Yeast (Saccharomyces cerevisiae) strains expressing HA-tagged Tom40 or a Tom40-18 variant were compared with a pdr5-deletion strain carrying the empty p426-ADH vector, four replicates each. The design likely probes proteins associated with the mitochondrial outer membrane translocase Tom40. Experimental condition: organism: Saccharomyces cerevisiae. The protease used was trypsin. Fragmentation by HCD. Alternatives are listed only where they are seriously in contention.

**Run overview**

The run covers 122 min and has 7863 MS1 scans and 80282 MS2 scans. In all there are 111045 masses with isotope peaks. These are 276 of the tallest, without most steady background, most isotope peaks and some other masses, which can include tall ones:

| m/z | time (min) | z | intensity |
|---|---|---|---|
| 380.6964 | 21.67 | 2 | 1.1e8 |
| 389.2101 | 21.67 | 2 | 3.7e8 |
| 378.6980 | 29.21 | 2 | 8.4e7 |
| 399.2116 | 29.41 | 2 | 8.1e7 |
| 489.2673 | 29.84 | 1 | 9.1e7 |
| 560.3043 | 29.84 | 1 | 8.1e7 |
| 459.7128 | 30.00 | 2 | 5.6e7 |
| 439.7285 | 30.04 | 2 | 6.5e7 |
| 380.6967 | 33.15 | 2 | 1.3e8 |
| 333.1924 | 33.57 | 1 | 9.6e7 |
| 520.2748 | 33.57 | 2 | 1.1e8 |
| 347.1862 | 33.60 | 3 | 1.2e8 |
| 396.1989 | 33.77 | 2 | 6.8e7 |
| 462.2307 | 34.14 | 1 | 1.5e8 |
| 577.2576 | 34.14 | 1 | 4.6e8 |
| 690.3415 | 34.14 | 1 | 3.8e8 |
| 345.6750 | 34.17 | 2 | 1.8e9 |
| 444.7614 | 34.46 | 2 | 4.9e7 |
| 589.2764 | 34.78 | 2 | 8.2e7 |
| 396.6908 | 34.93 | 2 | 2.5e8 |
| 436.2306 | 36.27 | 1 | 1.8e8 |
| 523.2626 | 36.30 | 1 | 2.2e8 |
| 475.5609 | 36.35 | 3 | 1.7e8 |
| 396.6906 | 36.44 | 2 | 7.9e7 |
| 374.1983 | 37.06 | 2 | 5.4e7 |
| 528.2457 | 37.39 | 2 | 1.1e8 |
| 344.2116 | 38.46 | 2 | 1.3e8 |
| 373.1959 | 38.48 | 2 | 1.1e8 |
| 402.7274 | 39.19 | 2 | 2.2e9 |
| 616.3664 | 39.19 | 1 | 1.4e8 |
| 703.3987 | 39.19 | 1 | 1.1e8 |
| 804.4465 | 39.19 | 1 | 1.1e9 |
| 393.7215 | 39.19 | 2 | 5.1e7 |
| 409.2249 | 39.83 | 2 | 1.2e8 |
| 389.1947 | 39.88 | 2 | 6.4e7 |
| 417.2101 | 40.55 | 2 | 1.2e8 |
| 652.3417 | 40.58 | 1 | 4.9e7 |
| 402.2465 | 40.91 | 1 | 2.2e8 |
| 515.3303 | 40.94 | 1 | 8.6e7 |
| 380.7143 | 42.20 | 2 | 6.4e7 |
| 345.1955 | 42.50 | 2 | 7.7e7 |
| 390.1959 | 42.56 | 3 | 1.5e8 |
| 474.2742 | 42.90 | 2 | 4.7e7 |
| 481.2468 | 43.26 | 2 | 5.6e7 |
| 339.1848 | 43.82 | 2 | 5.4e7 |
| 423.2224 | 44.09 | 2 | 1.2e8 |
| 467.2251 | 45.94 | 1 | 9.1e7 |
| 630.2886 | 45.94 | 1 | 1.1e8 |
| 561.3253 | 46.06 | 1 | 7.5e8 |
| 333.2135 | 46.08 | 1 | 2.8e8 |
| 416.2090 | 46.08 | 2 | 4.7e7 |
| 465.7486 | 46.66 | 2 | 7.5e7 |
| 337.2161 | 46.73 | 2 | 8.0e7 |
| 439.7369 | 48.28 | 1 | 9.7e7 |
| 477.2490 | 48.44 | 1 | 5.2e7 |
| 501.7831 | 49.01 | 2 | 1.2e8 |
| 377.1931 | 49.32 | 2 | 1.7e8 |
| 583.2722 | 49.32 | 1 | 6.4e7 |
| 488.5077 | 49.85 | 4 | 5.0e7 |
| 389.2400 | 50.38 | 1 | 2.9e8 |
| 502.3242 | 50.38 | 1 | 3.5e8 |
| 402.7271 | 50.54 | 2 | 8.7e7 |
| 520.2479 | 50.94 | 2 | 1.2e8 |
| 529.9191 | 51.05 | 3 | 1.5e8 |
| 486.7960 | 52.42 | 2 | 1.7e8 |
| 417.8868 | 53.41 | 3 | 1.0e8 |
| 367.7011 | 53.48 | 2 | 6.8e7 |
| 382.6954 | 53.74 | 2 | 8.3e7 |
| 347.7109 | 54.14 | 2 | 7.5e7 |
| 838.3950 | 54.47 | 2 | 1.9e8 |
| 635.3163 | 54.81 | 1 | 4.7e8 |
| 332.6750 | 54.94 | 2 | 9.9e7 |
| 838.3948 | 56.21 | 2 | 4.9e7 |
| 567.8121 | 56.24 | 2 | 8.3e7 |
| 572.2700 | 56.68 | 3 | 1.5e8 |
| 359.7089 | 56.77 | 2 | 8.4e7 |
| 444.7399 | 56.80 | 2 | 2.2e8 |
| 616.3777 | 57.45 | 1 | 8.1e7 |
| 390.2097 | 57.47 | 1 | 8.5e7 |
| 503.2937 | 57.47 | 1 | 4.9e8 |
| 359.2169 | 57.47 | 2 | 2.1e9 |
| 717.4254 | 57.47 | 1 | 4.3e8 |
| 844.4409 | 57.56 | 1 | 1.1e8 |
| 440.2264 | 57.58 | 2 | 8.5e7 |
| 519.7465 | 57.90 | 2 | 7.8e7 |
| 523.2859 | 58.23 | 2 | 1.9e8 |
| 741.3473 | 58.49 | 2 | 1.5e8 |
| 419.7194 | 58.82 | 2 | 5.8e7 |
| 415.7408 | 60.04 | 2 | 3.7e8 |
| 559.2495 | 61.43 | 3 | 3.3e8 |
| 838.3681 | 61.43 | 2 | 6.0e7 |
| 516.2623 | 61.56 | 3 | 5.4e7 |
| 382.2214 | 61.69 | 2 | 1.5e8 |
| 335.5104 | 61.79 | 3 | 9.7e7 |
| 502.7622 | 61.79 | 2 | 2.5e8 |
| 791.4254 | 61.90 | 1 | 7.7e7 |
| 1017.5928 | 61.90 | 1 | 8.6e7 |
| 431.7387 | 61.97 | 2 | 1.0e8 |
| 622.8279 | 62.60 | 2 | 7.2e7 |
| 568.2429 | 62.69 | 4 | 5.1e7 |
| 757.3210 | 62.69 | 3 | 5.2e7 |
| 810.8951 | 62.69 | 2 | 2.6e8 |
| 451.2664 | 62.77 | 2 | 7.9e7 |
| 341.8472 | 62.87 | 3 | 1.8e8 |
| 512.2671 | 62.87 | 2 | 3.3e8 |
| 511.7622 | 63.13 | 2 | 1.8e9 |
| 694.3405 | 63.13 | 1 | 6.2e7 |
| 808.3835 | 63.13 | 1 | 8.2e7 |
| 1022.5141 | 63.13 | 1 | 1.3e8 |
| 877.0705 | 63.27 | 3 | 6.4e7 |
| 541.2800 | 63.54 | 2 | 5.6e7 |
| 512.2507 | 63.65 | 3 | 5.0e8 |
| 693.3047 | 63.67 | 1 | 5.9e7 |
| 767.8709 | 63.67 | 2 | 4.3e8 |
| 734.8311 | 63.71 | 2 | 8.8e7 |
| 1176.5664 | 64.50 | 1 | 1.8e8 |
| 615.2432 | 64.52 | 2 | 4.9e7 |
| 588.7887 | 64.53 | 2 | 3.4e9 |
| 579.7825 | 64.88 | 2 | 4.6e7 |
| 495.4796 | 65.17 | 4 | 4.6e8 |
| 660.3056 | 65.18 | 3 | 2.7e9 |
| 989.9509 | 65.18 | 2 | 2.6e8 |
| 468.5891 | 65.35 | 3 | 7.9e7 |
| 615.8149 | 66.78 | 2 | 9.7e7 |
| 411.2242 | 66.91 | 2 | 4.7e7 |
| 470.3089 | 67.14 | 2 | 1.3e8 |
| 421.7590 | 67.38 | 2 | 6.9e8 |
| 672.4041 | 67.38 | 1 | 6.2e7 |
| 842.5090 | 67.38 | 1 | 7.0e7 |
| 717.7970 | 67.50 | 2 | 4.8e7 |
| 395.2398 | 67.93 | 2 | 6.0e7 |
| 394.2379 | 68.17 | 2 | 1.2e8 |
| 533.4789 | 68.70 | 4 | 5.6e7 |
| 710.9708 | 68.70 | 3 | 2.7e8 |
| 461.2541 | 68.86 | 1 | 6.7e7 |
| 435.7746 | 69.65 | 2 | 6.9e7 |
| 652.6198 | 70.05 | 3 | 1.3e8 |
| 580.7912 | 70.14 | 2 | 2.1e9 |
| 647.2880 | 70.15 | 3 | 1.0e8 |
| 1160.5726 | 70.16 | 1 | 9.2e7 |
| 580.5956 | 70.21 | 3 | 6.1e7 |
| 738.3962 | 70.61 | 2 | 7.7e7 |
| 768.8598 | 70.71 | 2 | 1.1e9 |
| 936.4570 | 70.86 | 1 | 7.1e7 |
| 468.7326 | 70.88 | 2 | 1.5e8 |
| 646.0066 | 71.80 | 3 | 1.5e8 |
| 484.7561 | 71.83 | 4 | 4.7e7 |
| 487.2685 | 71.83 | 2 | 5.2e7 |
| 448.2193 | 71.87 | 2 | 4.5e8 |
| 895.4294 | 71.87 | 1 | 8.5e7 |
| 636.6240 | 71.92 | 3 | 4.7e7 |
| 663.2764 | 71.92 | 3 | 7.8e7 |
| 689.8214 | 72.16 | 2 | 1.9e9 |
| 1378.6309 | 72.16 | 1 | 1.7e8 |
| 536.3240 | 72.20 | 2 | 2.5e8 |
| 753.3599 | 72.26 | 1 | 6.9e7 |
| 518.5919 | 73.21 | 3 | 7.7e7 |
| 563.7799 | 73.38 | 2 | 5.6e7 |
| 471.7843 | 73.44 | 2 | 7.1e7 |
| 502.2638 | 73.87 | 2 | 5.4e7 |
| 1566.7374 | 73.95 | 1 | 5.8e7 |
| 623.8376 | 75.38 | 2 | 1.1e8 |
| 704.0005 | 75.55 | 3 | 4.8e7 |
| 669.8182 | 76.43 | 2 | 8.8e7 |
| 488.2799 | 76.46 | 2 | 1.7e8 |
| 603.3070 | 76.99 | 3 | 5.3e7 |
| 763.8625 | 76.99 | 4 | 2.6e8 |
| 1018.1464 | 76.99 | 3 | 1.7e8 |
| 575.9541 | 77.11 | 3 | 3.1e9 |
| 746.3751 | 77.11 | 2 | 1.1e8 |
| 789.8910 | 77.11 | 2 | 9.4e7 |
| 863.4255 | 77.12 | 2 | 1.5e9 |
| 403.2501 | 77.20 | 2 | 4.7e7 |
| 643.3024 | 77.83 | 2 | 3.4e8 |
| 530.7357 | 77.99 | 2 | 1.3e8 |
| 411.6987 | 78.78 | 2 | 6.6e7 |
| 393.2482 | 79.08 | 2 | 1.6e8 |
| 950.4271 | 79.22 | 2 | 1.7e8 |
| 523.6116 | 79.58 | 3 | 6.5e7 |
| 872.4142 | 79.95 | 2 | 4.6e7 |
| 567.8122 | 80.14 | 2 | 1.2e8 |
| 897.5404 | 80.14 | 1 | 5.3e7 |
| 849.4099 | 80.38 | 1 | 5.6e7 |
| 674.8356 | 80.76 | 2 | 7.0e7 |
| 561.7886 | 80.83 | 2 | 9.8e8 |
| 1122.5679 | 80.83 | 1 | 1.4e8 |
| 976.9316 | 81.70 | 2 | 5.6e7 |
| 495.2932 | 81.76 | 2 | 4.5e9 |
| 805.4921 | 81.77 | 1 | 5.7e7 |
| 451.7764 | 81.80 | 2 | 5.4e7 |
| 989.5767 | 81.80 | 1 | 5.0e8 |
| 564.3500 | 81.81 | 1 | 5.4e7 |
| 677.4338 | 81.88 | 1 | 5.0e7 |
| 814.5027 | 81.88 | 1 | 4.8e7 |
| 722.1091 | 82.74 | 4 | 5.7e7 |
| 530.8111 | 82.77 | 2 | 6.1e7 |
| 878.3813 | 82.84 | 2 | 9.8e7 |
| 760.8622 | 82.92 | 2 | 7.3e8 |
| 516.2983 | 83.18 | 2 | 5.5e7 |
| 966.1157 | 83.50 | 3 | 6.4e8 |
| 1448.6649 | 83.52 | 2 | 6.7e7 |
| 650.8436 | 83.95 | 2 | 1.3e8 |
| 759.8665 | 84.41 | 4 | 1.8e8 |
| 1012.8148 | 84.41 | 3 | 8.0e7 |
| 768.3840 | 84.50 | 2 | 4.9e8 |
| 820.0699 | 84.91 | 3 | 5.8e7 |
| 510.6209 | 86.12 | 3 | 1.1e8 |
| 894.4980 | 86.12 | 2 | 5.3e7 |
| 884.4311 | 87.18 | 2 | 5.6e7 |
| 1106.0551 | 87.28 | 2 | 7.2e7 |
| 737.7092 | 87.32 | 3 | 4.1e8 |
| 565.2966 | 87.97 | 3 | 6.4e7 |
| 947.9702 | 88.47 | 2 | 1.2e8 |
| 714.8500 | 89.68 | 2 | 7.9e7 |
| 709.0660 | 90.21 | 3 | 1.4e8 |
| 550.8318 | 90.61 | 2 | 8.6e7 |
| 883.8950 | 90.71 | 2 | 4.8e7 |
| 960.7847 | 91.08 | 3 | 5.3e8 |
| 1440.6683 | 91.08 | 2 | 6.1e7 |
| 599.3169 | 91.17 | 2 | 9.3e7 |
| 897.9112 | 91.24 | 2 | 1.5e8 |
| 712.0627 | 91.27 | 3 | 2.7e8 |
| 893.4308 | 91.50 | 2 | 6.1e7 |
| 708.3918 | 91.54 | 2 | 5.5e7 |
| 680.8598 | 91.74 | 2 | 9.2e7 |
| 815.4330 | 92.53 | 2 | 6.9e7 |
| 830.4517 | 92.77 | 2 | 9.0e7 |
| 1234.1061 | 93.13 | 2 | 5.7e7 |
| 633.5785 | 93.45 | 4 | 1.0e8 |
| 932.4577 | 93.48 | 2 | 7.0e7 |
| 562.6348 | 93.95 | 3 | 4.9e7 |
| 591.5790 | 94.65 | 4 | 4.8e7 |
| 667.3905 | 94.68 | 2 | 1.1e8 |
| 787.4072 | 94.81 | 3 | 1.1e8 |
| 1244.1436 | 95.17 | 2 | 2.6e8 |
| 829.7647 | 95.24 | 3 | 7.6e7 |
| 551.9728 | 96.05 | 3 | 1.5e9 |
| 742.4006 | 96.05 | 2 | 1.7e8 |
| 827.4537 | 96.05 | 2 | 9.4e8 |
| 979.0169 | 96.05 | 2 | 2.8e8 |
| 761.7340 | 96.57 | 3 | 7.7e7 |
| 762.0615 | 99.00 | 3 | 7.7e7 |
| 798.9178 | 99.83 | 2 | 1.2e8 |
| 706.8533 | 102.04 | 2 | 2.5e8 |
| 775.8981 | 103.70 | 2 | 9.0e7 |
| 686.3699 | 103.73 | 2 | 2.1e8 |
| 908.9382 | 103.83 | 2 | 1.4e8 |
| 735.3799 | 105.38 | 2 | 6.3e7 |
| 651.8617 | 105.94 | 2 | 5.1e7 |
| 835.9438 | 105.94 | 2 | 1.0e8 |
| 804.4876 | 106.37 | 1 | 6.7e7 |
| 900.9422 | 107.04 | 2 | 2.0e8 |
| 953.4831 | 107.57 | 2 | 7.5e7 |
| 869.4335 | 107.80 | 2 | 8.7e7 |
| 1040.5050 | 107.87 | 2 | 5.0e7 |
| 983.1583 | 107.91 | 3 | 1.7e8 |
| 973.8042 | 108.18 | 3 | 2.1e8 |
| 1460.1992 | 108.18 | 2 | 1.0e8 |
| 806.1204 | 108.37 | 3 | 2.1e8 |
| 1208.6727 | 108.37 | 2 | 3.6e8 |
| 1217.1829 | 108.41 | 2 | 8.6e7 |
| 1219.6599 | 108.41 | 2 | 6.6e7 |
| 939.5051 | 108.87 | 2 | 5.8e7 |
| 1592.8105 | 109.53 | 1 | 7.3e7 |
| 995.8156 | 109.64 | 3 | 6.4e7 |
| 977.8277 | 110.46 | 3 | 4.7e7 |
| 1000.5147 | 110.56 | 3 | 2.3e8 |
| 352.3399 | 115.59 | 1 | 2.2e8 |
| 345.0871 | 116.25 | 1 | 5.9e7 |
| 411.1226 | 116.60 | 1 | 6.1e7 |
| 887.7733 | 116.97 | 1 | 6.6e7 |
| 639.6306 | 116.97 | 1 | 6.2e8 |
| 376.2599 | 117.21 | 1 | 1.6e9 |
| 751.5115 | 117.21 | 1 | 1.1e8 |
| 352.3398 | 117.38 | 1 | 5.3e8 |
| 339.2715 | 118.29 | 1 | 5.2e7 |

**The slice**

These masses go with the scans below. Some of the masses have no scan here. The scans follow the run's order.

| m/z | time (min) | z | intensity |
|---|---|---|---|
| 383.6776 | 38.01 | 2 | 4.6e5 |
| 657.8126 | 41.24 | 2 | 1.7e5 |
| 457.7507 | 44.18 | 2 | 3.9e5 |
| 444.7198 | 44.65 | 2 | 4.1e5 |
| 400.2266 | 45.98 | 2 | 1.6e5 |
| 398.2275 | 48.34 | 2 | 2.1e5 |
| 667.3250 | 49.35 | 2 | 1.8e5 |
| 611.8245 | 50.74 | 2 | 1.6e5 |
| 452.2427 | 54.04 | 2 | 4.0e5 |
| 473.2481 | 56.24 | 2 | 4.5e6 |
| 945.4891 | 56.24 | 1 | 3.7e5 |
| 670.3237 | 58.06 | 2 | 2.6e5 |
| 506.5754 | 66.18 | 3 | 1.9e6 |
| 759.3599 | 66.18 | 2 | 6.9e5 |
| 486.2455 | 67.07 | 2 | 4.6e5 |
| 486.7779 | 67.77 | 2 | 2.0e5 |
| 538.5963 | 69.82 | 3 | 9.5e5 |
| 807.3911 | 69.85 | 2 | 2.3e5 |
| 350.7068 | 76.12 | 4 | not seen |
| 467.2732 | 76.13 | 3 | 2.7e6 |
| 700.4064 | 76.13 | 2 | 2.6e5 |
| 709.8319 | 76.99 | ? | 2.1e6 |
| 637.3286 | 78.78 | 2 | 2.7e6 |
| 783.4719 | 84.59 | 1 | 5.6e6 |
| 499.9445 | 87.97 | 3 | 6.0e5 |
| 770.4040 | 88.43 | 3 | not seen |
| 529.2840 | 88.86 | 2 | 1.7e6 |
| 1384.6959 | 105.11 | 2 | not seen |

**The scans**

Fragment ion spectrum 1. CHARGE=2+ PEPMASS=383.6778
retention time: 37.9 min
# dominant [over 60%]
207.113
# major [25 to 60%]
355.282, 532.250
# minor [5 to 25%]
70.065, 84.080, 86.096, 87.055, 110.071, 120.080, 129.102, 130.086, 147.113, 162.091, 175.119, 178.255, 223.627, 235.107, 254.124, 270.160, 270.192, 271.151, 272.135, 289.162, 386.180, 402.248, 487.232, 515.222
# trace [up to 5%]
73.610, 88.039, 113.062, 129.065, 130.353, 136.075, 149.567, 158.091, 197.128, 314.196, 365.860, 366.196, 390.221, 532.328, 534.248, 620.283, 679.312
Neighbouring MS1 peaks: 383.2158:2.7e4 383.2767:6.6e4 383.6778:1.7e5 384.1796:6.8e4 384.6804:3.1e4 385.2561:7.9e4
Putative peptide: SFGEGNR, 90%
Peak assignments:
87.055	imm N
120.080	imm F
158.091	y1-NH3
175.119	y1
207.113	a2
235.107	b2
271.151	y2-H2O
272.135	y2-NH3
289.162	y2
515.222	y5-NH3
532.250	y5
679.312	y6

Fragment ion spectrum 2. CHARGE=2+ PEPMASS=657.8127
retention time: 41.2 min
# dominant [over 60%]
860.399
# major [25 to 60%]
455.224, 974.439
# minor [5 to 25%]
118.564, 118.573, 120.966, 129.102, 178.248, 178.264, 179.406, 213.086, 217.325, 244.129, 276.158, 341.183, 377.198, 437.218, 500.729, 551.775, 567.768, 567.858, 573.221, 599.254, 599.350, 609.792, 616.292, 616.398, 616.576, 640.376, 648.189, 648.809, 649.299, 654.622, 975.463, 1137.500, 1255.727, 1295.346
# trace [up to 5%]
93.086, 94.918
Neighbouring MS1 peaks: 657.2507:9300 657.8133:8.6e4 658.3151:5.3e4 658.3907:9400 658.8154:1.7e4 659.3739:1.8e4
Putative peptide: PDKNPSEEAAEK, 75%
Peak assignments:
129.102	y1-H2O
213.086	b2
244.129	internal DK
276.158	y2
341.183	b3
437.218	b4-H2O
455.224	b4
551.775	y10(2+)
648.809	p-H2O(2+)
649.299	p-NH3(2+)
860.399	y8
974.439	y9

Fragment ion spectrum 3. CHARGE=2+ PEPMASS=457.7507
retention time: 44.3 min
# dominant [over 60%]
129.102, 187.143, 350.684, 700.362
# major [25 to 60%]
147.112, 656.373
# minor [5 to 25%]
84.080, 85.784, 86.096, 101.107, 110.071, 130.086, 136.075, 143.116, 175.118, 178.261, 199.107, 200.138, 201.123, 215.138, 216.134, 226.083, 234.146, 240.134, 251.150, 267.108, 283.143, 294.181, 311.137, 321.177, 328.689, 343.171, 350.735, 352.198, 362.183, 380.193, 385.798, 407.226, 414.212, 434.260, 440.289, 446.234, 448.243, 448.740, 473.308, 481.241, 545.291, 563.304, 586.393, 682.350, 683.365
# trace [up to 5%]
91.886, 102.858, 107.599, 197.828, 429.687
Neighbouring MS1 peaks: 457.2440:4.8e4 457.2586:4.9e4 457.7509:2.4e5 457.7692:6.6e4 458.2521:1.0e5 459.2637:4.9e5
Putative peptide: TLHELSSK, 99%
Peak assignments:
84.080	imm K-NH3
86.096	imm L/I
101.107	imm K
110.071	imm H
129.102	y1-H2O
130.086	y1-NH3
147.112	y1
187.143	a2
201.123	internal LS
215.138	b2
216.134	y2-H2O
234.146	y2
251.150	internal LH
267.108	internal HE
321.177	y3
350.684	y6(2+)
352.198	b3
362.183	internal LHE-H2O
380.193	internal LHE
407.226	y7(2+)
434.260	y4
448.740	p-H2O(2+)
481.241	b4
545.291	y5-H2O
563.304	y5
682.350	y6-H2O
700.362	y6

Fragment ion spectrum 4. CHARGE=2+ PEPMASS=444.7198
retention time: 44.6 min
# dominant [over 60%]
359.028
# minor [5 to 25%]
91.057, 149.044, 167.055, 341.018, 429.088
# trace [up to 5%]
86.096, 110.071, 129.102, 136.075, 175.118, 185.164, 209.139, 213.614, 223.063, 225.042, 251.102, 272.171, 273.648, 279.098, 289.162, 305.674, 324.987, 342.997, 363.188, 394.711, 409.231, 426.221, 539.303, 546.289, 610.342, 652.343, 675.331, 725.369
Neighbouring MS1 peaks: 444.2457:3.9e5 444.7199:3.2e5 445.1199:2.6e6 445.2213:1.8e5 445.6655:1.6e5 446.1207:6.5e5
Putative peptide: YDALHNR, 90%
Peak assignments:
86.096	imm L/I
110.071	imm H
136.075	imm Y
175.118	y1
251.102	a2
279.098	b2
289.162	y2
305.674	y5(2+)
363.188	y6(2+)
426.221	y3
539.303	y4
610.342	y5
725.369	y6

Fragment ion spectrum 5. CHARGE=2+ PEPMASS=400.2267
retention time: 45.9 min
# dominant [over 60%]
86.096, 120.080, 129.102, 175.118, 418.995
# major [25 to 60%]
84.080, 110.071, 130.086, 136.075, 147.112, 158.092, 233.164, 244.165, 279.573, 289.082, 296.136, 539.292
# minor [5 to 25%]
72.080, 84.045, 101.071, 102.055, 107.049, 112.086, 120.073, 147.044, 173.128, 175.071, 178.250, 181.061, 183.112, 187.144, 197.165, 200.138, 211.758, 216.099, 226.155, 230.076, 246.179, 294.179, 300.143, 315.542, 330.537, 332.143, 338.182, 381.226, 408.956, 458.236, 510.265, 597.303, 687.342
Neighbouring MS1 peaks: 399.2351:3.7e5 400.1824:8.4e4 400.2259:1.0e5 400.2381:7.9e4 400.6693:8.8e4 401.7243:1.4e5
Putative peptide: no reliable match

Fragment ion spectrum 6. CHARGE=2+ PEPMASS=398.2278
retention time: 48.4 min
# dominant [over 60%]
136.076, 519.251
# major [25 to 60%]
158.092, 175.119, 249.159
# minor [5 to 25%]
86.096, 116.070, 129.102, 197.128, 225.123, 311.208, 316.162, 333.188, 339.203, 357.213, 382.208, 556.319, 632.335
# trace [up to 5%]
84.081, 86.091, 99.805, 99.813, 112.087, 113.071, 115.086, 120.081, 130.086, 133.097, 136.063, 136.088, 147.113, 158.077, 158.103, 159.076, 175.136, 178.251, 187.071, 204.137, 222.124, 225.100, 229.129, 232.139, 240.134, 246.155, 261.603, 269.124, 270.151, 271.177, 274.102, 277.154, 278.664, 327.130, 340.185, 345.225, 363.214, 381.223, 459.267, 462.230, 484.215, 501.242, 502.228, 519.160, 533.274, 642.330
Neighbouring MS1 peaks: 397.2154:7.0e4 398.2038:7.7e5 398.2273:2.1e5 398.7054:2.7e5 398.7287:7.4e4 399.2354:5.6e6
Putative peptide: [-17.0265]-QKPNLGR, 98%
Peak assignments:
84.081	imm K-NH3
86.096	imm L/I
112.087	imm R-NH3
158.092	y1-NH3
175.119	y1
222.124	b2-H2O
232.139	y2
240.134	b2
270.151	y5-NH3(2+)
278.664	y5(2+)
345.225	y3
382.208	internal PNLG
459.267	y4
556.319	y5

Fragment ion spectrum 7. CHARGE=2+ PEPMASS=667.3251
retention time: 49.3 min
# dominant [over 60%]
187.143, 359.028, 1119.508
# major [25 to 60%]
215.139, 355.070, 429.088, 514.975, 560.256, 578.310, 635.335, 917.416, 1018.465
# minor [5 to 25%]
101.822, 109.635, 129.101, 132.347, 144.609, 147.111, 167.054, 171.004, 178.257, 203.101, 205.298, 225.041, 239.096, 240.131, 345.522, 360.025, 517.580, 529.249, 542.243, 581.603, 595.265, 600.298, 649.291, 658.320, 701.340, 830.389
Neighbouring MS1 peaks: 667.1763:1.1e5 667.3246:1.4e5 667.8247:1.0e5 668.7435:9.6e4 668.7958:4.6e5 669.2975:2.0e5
Putative peptide: TLTTSETAHNMK, 99%
Peak assignments:
129.101	y1-H2O
147.111	y1
187.143	a2
203.101	internal TT
215.139	b2
529.249	y4
560.256	y10(2+)
600.298	y5
658.320	p-H2O(2+)
701.340	y6
830.389	y7
917.416	y8
1018.465	y9
1119.508	y10

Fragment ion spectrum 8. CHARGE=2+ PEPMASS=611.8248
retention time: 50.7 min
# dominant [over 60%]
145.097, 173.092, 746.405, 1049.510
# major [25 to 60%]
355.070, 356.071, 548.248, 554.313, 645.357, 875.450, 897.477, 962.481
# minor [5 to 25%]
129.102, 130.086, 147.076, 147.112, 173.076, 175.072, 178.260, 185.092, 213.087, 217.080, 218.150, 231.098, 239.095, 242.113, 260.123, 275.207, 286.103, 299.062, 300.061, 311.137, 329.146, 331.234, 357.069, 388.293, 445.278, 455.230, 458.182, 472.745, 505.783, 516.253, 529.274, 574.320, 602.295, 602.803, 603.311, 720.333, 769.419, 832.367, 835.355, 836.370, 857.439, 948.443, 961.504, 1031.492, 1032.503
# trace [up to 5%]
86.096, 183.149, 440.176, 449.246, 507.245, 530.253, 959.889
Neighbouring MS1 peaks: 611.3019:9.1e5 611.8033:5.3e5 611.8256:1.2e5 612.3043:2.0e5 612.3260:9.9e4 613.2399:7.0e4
Putative peptide: DPLGAHEDIKK, 99%
Peak assignments:
86.096	imm L/I
129.102	y1-H2O
130.086	y1-NH3
147.112	y1
185.092	a2
213.087	b2
275.207	y2
388.293	y3
449.246	y8(2+)
505.783	y9(2+)
530.253	b10-NH3(2+)
554.313	y10(2+)
603.311	p-NH3(2+)
720.333	b7
769.419	y6
835.355	b8
897.477	y8
948.443	b9

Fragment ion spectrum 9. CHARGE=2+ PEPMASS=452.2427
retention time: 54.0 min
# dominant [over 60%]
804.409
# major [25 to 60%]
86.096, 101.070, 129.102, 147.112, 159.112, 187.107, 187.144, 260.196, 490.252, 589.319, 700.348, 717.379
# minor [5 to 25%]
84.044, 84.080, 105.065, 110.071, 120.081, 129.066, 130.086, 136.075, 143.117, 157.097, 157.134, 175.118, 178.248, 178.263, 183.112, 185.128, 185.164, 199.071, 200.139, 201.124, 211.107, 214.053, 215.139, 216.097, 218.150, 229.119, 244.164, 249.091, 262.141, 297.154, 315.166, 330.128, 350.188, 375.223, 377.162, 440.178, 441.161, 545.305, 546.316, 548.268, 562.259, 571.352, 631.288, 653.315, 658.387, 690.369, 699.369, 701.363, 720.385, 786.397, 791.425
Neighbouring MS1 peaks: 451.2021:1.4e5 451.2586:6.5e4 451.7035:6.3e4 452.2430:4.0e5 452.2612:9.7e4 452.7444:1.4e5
Putative peptide: VSQVDDLK, 99%
Peak assignments:
84.044	imm Q-NH3
84.080	imm K-NH3
86.096	imm L/I
101.070	imm Q
129.102	y1-H2O
130.086	y1-NH3
147.112	y1
159.112	a2
187.107	b2
201.124	internal DL-CO
216.097	internal SQ
229.119	internal DL
260.196	y2
297.154	b3-H2O
315.166	b3
330.128	internal VDD
350.188	y6-H2O(2+)
375.223	y3
490.252	y4
589.319	y5
699.369	y6-H2O
700.348	y6-NH3
717.379	y6
786.397	y7-H2O
804.409	y7

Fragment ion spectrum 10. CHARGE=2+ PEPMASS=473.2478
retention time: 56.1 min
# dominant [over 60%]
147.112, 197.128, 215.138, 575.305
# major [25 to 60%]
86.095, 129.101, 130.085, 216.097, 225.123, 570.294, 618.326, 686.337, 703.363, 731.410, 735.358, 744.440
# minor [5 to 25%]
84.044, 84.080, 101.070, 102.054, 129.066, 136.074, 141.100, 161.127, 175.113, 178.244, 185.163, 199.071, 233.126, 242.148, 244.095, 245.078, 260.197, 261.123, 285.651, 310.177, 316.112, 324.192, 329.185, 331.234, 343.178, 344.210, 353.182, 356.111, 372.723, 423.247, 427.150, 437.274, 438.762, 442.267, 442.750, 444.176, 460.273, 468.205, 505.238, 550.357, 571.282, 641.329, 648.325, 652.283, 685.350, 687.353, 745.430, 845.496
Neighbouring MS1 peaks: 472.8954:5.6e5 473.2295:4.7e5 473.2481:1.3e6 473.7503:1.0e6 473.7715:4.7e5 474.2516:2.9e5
Putative peptide: ELQDEAIK, 99%
Peak assignments:
84.044	imm E-H2O
84.080	imm K-NH3
86.095	imm L/I
101.070	imm Q
102.054	a1
129.101	y1-H2O
130.085	y1-NH3
147.112	y1
215.138	a2
216.097	internal QD-CO
225.123	b2-H2O
242.148	internal LQ
244.095	internal QD
245.078	internal DE
260.197	y2
316.112	internal DEA
331.234	y3
343.178	y6-H2O(2+)
353.182	b3-H2O
442.267	y4-H2O
444.176	internal QDEA
460.273	y4
468.205	b4-H2O
575.305	y5
685.350	y6-H2O
686.337	y6-NH3
703.363	y6

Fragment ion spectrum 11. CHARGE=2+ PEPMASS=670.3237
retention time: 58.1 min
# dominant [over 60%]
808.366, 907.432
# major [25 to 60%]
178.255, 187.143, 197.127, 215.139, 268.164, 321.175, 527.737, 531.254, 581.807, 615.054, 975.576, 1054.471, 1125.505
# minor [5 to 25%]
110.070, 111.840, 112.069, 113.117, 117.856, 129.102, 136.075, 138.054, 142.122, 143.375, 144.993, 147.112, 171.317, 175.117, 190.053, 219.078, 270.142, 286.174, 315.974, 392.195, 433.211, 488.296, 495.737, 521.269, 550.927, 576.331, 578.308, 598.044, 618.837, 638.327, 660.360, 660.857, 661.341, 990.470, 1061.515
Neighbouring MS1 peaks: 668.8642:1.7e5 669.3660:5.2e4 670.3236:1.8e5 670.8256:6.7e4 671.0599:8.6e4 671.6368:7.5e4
Putative peptide: LTAM[+15.9949]VDDSAVSSK, 99%
Peak assignments:
129.102	y1-H2O
147.112	y1
187.143	a2
197.127	b2-H2O
215.139	b2
219.078	internal AM[+15.9949]
268.164	b3-H2O
286.174	b3
321.175	y3
433.211	b4
495.737	y10-CH4SO(2+)
527.737	y10(2+)
578.308	y6
638.327	p-CH4SO(2+)
808.366	y8
907.432	y9
990.470	y10-CH4SO
1054.471	y10
1125.505	y11

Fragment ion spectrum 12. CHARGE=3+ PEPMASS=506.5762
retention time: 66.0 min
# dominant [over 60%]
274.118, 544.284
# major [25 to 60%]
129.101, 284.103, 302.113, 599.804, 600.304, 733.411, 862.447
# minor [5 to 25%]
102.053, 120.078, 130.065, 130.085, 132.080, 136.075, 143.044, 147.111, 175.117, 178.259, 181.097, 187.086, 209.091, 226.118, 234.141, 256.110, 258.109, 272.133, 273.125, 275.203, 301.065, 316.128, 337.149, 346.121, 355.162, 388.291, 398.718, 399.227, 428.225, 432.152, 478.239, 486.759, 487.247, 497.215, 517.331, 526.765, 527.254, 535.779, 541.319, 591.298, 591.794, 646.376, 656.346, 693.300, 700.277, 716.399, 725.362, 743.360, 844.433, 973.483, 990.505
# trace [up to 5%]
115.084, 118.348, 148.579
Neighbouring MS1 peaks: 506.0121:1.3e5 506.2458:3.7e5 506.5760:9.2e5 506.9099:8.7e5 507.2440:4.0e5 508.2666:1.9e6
Putative peptide: DWEPQESEELKK, 99%
Peak assignments:
102.053	imm E
129.101	y1-H2O
130.085	y1-NH3
147.111	y1
226.118	internal PQ
258.109	internal QE
274.118	a2
275.203	y2
284.103	b2-H2O
302.113	b2
316.128	internal WE
337.149	internal EPQ-H2O
346.121	internal ESE
355.162	internal EPQ
388.291	y3
486.759	y8-H2O(2+)
487.247	y8-NH3(2+)
517.331	y4
535.779	y9-NH3(2+)
544.284	y9(2+)
599.804	y10-H2O(2+)
600.304	y10-H2O(2+) 13C
646.376	y5
700.277	internal PQESEE
733.411	y6
844.433	y7-H2O
862.447	y7
973.483	y8-NH3
990.505	y8

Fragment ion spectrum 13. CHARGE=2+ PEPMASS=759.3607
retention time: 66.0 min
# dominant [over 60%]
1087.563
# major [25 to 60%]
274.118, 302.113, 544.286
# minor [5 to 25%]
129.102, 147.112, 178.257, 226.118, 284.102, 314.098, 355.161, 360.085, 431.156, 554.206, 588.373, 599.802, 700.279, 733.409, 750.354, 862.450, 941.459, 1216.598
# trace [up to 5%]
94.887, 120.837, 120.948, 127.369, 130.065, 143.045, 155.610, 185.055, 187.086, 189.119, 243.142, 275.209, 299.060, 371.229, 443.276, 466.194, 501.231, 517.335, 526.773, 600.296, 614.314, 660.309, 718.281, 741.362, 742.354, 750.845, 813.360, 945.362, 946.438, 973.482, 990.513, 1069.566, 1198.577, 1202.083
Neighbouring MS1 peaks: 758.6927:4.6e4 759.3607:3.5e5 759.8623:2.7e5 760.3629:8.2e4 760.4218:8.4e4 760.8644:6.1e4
The same neutral mass as scan 12, at another charge and at about the same time. Shared peaks include scan 12's b2, y1, y2, y4, y6, y7, y8 and y9(2+).
Putative peptide: DWEPQESEELKK, 99%
Peak assignments:
129.102	y1-H2O
147.112	y1
226.118	internal PQ
274.118	a2
275.209	y2
284.102	b2-H2O
302.113	b2
355.161	internal EPQ
371.229	internal ELK
431.156	b3
517.335	y4
544.286	y9(2+)
599.802	y10-H2O(2+)
600.296	y10-NH3(2+)
700.279	internal PQESEE
733.409	y6
750.354	p-H2O(2+)
750.845	p-NH3(2+)
862.450	y7
973.482	y8-NH3
990.513	y8
1087.563	y9
1216.598	y10

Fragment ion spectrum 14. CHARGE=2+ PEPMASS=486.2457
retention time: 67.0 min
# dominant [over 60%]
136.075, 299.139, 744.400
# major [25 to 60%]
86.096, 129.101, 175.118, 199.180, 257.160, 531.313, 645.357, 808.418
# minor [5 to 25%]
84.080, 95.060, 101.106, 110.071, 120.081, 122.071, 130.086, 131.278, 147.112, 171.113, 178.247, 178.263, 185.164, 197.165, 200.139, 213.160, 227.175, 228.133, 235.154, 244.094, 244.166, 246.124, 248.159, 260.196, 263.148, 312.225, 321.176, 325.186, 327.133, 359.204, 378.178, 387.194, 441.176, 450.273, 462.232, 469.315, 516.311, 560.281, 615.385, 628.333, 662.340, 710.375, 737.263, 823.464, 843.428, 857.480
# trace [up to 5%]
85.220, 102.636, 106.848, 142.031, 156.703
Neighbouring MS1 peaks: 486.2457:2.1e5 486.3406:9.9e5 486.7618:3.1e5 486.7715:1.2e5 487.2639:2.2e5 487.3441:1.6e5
Putative peptide: YYNPISSK, 80%
Peak assignments:
84.080	imm K-NH3
86.096	imm L/I
101.106	imm K
129.101	y1-H2O
130.086	y1-NH3
136.075	imm Y
147.112	y1
299.139	a2
321.176	y3
325.186	internal NPI
327.133	b2
441.176	b3
531.313	y5
628.333	y6-NH3
645.357	y6
808.418	y7

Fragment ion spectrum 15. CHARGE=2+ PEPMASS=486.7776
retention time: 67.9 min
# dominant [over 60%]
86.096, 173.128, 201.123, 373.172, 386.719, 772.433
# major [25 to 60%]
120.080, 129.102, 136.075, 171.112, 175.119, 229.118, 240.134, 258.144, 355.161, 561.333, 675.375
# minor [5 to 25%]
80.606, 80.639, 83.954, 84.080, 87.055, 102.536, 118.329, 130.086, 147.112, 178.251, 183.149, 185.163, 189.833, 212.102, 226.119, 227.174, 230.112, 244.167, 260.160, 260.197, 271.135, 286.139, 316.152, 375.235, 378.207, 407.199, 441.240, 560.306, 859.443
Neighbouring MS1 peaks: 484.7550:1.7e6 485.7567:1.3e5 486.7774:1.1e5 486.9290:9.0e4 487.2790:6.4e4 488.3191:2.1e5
Putative peptide: SIPNSVSLR, 98%
Peak assignments:
86.096	imm L/I
87.055	imm N
173.128	a2
175.119	y1
201.123	b2
212.102	internal PN
375.235	y3
378.207	y7-NH3(2+)
386.719	y7(2+)
561.333	y5
675.375	y6
772.433	y7

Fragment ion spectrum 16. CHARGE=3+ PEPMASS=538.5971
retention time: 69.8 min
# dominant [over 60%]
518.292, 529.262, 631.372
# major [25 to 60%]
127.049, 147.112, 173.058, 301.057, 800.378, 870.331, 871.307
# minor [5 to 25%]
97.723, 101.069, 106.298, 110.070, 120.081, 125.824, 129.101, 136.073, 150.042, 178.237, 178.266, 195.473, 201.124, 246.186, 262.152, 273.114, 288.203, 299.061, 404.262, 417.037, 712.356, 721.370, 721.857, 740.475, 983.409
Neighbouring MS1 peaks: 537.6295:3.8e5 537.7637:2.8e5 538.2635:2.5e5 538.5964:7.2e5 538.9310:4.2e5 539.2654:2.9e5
Putative peptide: GDESHTQDLLNSAVK, 90%
Peak assignments:
110.070	imm H
129.101	y1-H2O
147.112	y1
173.058	b2
246.186	y2
518.292	y5
631.372	y6
712.356	y13-H2O(2+)
721.370	y13(2+)
870.331	b8
983.409	b9

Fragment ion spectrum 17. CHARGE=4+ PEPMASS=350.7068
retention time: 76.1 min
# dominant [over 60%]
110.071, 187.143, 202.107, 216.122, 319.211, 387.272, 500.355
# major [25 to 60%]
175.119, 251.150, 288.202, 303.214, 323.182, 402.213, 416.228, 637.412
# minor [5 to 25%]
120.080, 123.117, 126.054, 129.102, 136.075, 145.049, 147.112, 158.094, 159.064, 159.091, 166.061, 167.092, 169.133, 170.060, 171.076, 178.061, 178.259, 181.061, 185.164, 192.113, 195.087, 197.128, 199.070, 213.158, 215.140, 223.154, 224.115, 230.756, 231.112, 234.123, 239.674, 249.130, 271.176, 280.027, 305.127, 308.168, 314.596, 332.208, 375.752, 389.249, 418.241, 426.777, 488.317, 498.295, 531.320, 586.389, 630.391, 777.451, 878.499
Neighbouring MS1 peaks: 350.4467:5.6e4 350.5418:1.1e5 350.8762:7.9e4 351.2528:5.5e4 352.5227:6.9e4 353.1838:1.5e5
Putative peptide: TILGHTFVLDKR, 99%
Peak assignments:
110.071	imm H
120.080	imm F
158.094	y1-NH3
175.119	y1
187.143	a2
197.128	b2-H2O
215.140	b2
303.214	y2
308.168	internal LGH
418.241	y3
531.320	y4
630.391	y5
777.451	y6
878.499	y7

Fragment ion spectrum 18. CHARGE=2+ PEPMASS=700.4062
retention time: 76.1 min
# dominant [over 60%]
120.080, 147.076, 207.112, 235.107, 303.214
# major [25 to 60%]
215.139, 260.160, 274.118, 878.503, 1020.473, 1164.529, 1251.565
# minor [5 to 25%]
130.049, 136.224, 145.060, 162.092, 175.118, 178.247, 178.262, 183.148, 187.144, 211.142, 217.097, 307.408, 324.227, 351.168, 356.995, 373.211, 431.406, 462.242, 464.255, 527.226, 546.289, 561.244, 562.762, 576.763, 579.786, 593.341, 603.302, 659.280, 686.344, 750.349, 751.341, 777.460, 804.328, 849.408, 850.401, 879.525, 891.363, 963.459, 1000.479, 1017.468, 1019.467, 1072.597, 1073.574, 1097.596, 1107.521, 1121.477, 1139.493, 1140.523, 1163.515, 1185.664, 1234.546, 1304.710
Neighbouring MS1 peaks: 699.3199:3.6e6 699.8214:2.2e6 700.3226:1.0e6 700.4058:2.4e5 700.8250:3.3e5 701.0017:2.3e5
The same neutral mass as scan 17, in a different charge state and at about the same time. Recurring here: scan 17's b2, y1, y2, y6 and y7.
Putative peptide: TILGHTFVLDKR, 99%
Peak assignments:
120.080	imm F
175.118	y1
187.144	a2
215.139	b2
303.214	y2
593.341	y10(2+)
777.460	y6
878.503	y7
1072.597	y9
1097.596	b10
1185.664	y10

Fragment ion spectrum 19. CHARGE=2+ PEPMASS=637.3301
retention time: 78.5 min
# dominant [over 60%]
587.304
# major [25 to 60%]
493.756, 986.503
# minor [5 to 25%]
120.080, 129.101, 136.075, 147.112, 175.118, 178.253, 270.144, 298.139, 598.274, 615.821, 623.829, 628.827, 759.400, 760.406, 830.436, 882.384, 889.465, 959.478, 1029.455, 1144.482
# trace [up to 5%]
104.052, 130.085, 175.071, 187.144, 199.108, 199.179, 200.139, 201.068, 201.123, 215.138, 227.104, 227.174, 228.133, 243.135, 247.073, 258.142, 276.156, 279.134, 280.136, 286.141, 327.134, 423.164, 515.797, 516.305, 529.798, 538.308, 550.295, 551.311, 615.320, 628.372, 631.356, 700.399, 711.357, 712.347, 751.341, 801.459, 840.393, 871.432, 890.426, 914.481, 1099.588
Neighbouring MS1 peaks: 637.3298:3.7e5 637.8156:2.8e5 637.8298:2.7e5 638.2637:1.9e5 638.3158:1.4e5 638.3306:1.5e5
Putative peptide: SSLPEEELIEK, 99%
Peak assignments:
129.101	y1-H2O
130.085	y1-NH3
147.112	y1
175.071	b2
258.142	y2-H2O
270.144	b3-H2O
276.156	y2
493.756	y8(2+)
550.295	y9(2+)
598.274	internal PEEEL
631.356	y5
711.357	internal PEEELI
760.406	y6
871.432	y7-H2O
986.503	y8
1099.588	y9

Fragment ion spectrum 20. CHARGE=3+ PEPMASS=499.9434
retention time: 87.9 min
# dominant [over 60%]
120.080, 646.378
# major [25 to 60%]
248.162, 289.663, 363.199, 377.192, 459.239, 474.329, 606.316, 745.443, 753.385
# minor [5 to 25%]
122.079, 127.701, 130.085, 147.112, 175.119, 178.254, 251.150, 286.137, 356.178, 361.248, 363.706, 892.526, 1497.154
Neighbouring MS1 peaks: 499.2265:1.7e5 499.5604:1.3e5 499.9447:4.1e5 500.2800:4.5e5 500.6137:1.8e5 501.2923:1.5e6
Putative peptide: LHHAFFVGDILTK, 99%
Peak assignments:
120.080	imm F
130.085	y1-NH3
147.112	y1
248.162	y2
251.150	b2
361.248	y3
377.192	b6(2+)
459.239	b4
474.329	y4
606.316	b5
646.378	y6
745.443	y7
753.385	b6
892.526	y8

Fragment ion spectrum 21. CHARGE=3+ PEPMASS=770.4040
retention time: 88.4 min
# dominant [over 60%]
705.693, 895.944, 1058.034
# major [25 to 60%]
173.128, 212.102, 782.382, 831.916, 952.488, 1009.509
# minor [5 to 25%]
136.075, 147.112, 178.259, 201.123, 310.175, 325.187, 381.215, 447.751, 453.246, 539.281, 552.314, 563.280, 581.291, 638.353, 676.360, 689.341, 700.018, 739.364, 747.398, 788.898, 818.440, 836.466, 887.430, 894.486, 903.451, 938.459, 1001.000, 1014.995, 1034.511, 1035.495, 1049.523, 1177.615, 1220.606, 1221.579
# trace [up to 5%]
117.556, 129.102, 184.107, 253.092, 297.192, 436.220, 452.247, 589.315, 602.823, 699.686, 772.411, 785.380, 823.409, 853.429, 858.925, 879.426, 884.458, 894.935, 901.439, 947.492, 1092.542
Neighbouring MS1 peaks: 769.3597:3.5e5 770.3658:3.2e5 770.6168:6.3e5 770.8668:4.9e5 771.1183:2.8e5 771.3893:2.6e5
Putative peptide: not identified

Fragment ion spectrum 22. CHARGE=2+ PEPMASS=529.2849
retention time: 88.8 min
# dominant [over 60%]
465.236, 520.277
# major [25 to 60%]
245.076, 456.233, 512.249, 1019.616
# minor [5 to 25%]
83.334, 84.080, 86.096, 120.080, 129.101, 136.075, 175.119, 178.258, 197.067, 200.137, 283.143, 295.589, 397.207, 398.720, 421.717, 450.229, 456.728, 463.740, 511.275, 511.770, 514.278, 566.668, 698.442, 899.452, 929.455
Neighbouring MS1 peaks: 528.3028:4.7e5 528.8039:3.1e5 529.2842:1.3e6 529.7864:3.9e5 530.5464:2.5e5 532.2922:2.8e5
Putative peptide: unidentified

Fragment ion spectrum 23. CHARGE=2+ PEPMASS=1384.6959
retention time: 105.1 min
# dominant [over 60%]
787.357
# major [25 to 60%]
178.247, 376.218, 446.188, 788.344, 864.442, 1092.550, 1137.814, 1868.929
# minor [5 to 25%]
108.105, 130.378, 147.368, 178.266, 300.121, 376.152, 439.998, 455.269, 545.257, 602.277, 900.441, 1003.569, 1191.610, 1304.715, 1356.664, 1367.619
Putative peptide: [+42.0106]-SSTQVGNALSSSTTTLVDLSNSTVTQK, 90%
Peak assignments:
300.121	b3-H2O
376.218	y3
446.188	b4
545.257	b5
602.277	b6
787.357	b8
864.442	y8
900.441	b9
1092.550	y10
1191.610	y11
1304.715	y12
1868.929	y18

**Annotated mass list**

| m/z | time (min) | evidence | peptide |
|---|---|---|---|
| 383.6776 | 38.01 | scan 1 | SFGEGNR |
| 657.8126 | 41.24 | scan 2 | PDKNPSEEAAEK (uncertain) |
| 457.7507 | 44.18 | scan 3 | TLHELSSK |
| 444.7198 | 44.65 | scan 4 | YDALHNR |
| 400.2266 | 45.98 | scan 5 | not assigned |
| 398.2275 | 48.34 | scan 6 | [-17.0265]-QKPNLGR |
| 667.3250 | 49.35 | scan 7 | TLTTSETAHNMK |
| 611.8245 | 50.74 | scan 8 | DPLGAHEDIKK |
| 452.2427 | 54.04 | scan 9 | VSQVDDLK |
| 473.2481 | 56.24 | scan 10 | ELQDEAIK |
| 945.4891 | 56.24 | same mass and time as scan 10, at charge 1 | ELQDEAIK |
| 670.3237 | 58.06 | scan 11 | LTAM[+15.9949]VDDSAVSSK |
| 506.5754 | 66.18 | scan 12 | DWEPQESEELKK |
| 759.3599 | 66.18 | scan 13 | DWEPQESEELKK |
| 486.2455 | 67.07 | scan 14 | YYNPISSK (uncertain) |
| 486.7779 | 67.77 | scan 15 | SIPNSVSLR |
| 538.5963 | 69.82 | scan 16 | GDESHTQDLLNSAVK |
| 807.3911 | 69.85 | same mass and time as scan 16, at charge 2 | GDESHTQDLLNSAVK |
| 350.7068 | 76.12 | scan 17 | TILGHTFVLDKR |
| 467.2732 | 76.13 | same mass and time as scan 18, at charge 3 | TILGHTFVLDKR |
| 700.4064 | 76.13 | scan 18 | TILGHTFVLDKR |
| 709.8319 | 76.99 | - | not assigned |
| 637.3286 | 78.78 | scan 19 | SSLPEEELIEK |
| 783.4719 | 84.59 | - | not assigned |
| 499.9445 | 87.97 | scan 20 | LHHAFFVGDILTK |
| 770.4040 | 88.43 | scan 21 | not assigned |
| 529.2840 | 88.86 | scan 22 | not assigned |
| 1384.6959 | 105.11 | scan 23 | [+42.0106]-SSTQVGNALSSSTTTLVDLSNSTVTQK |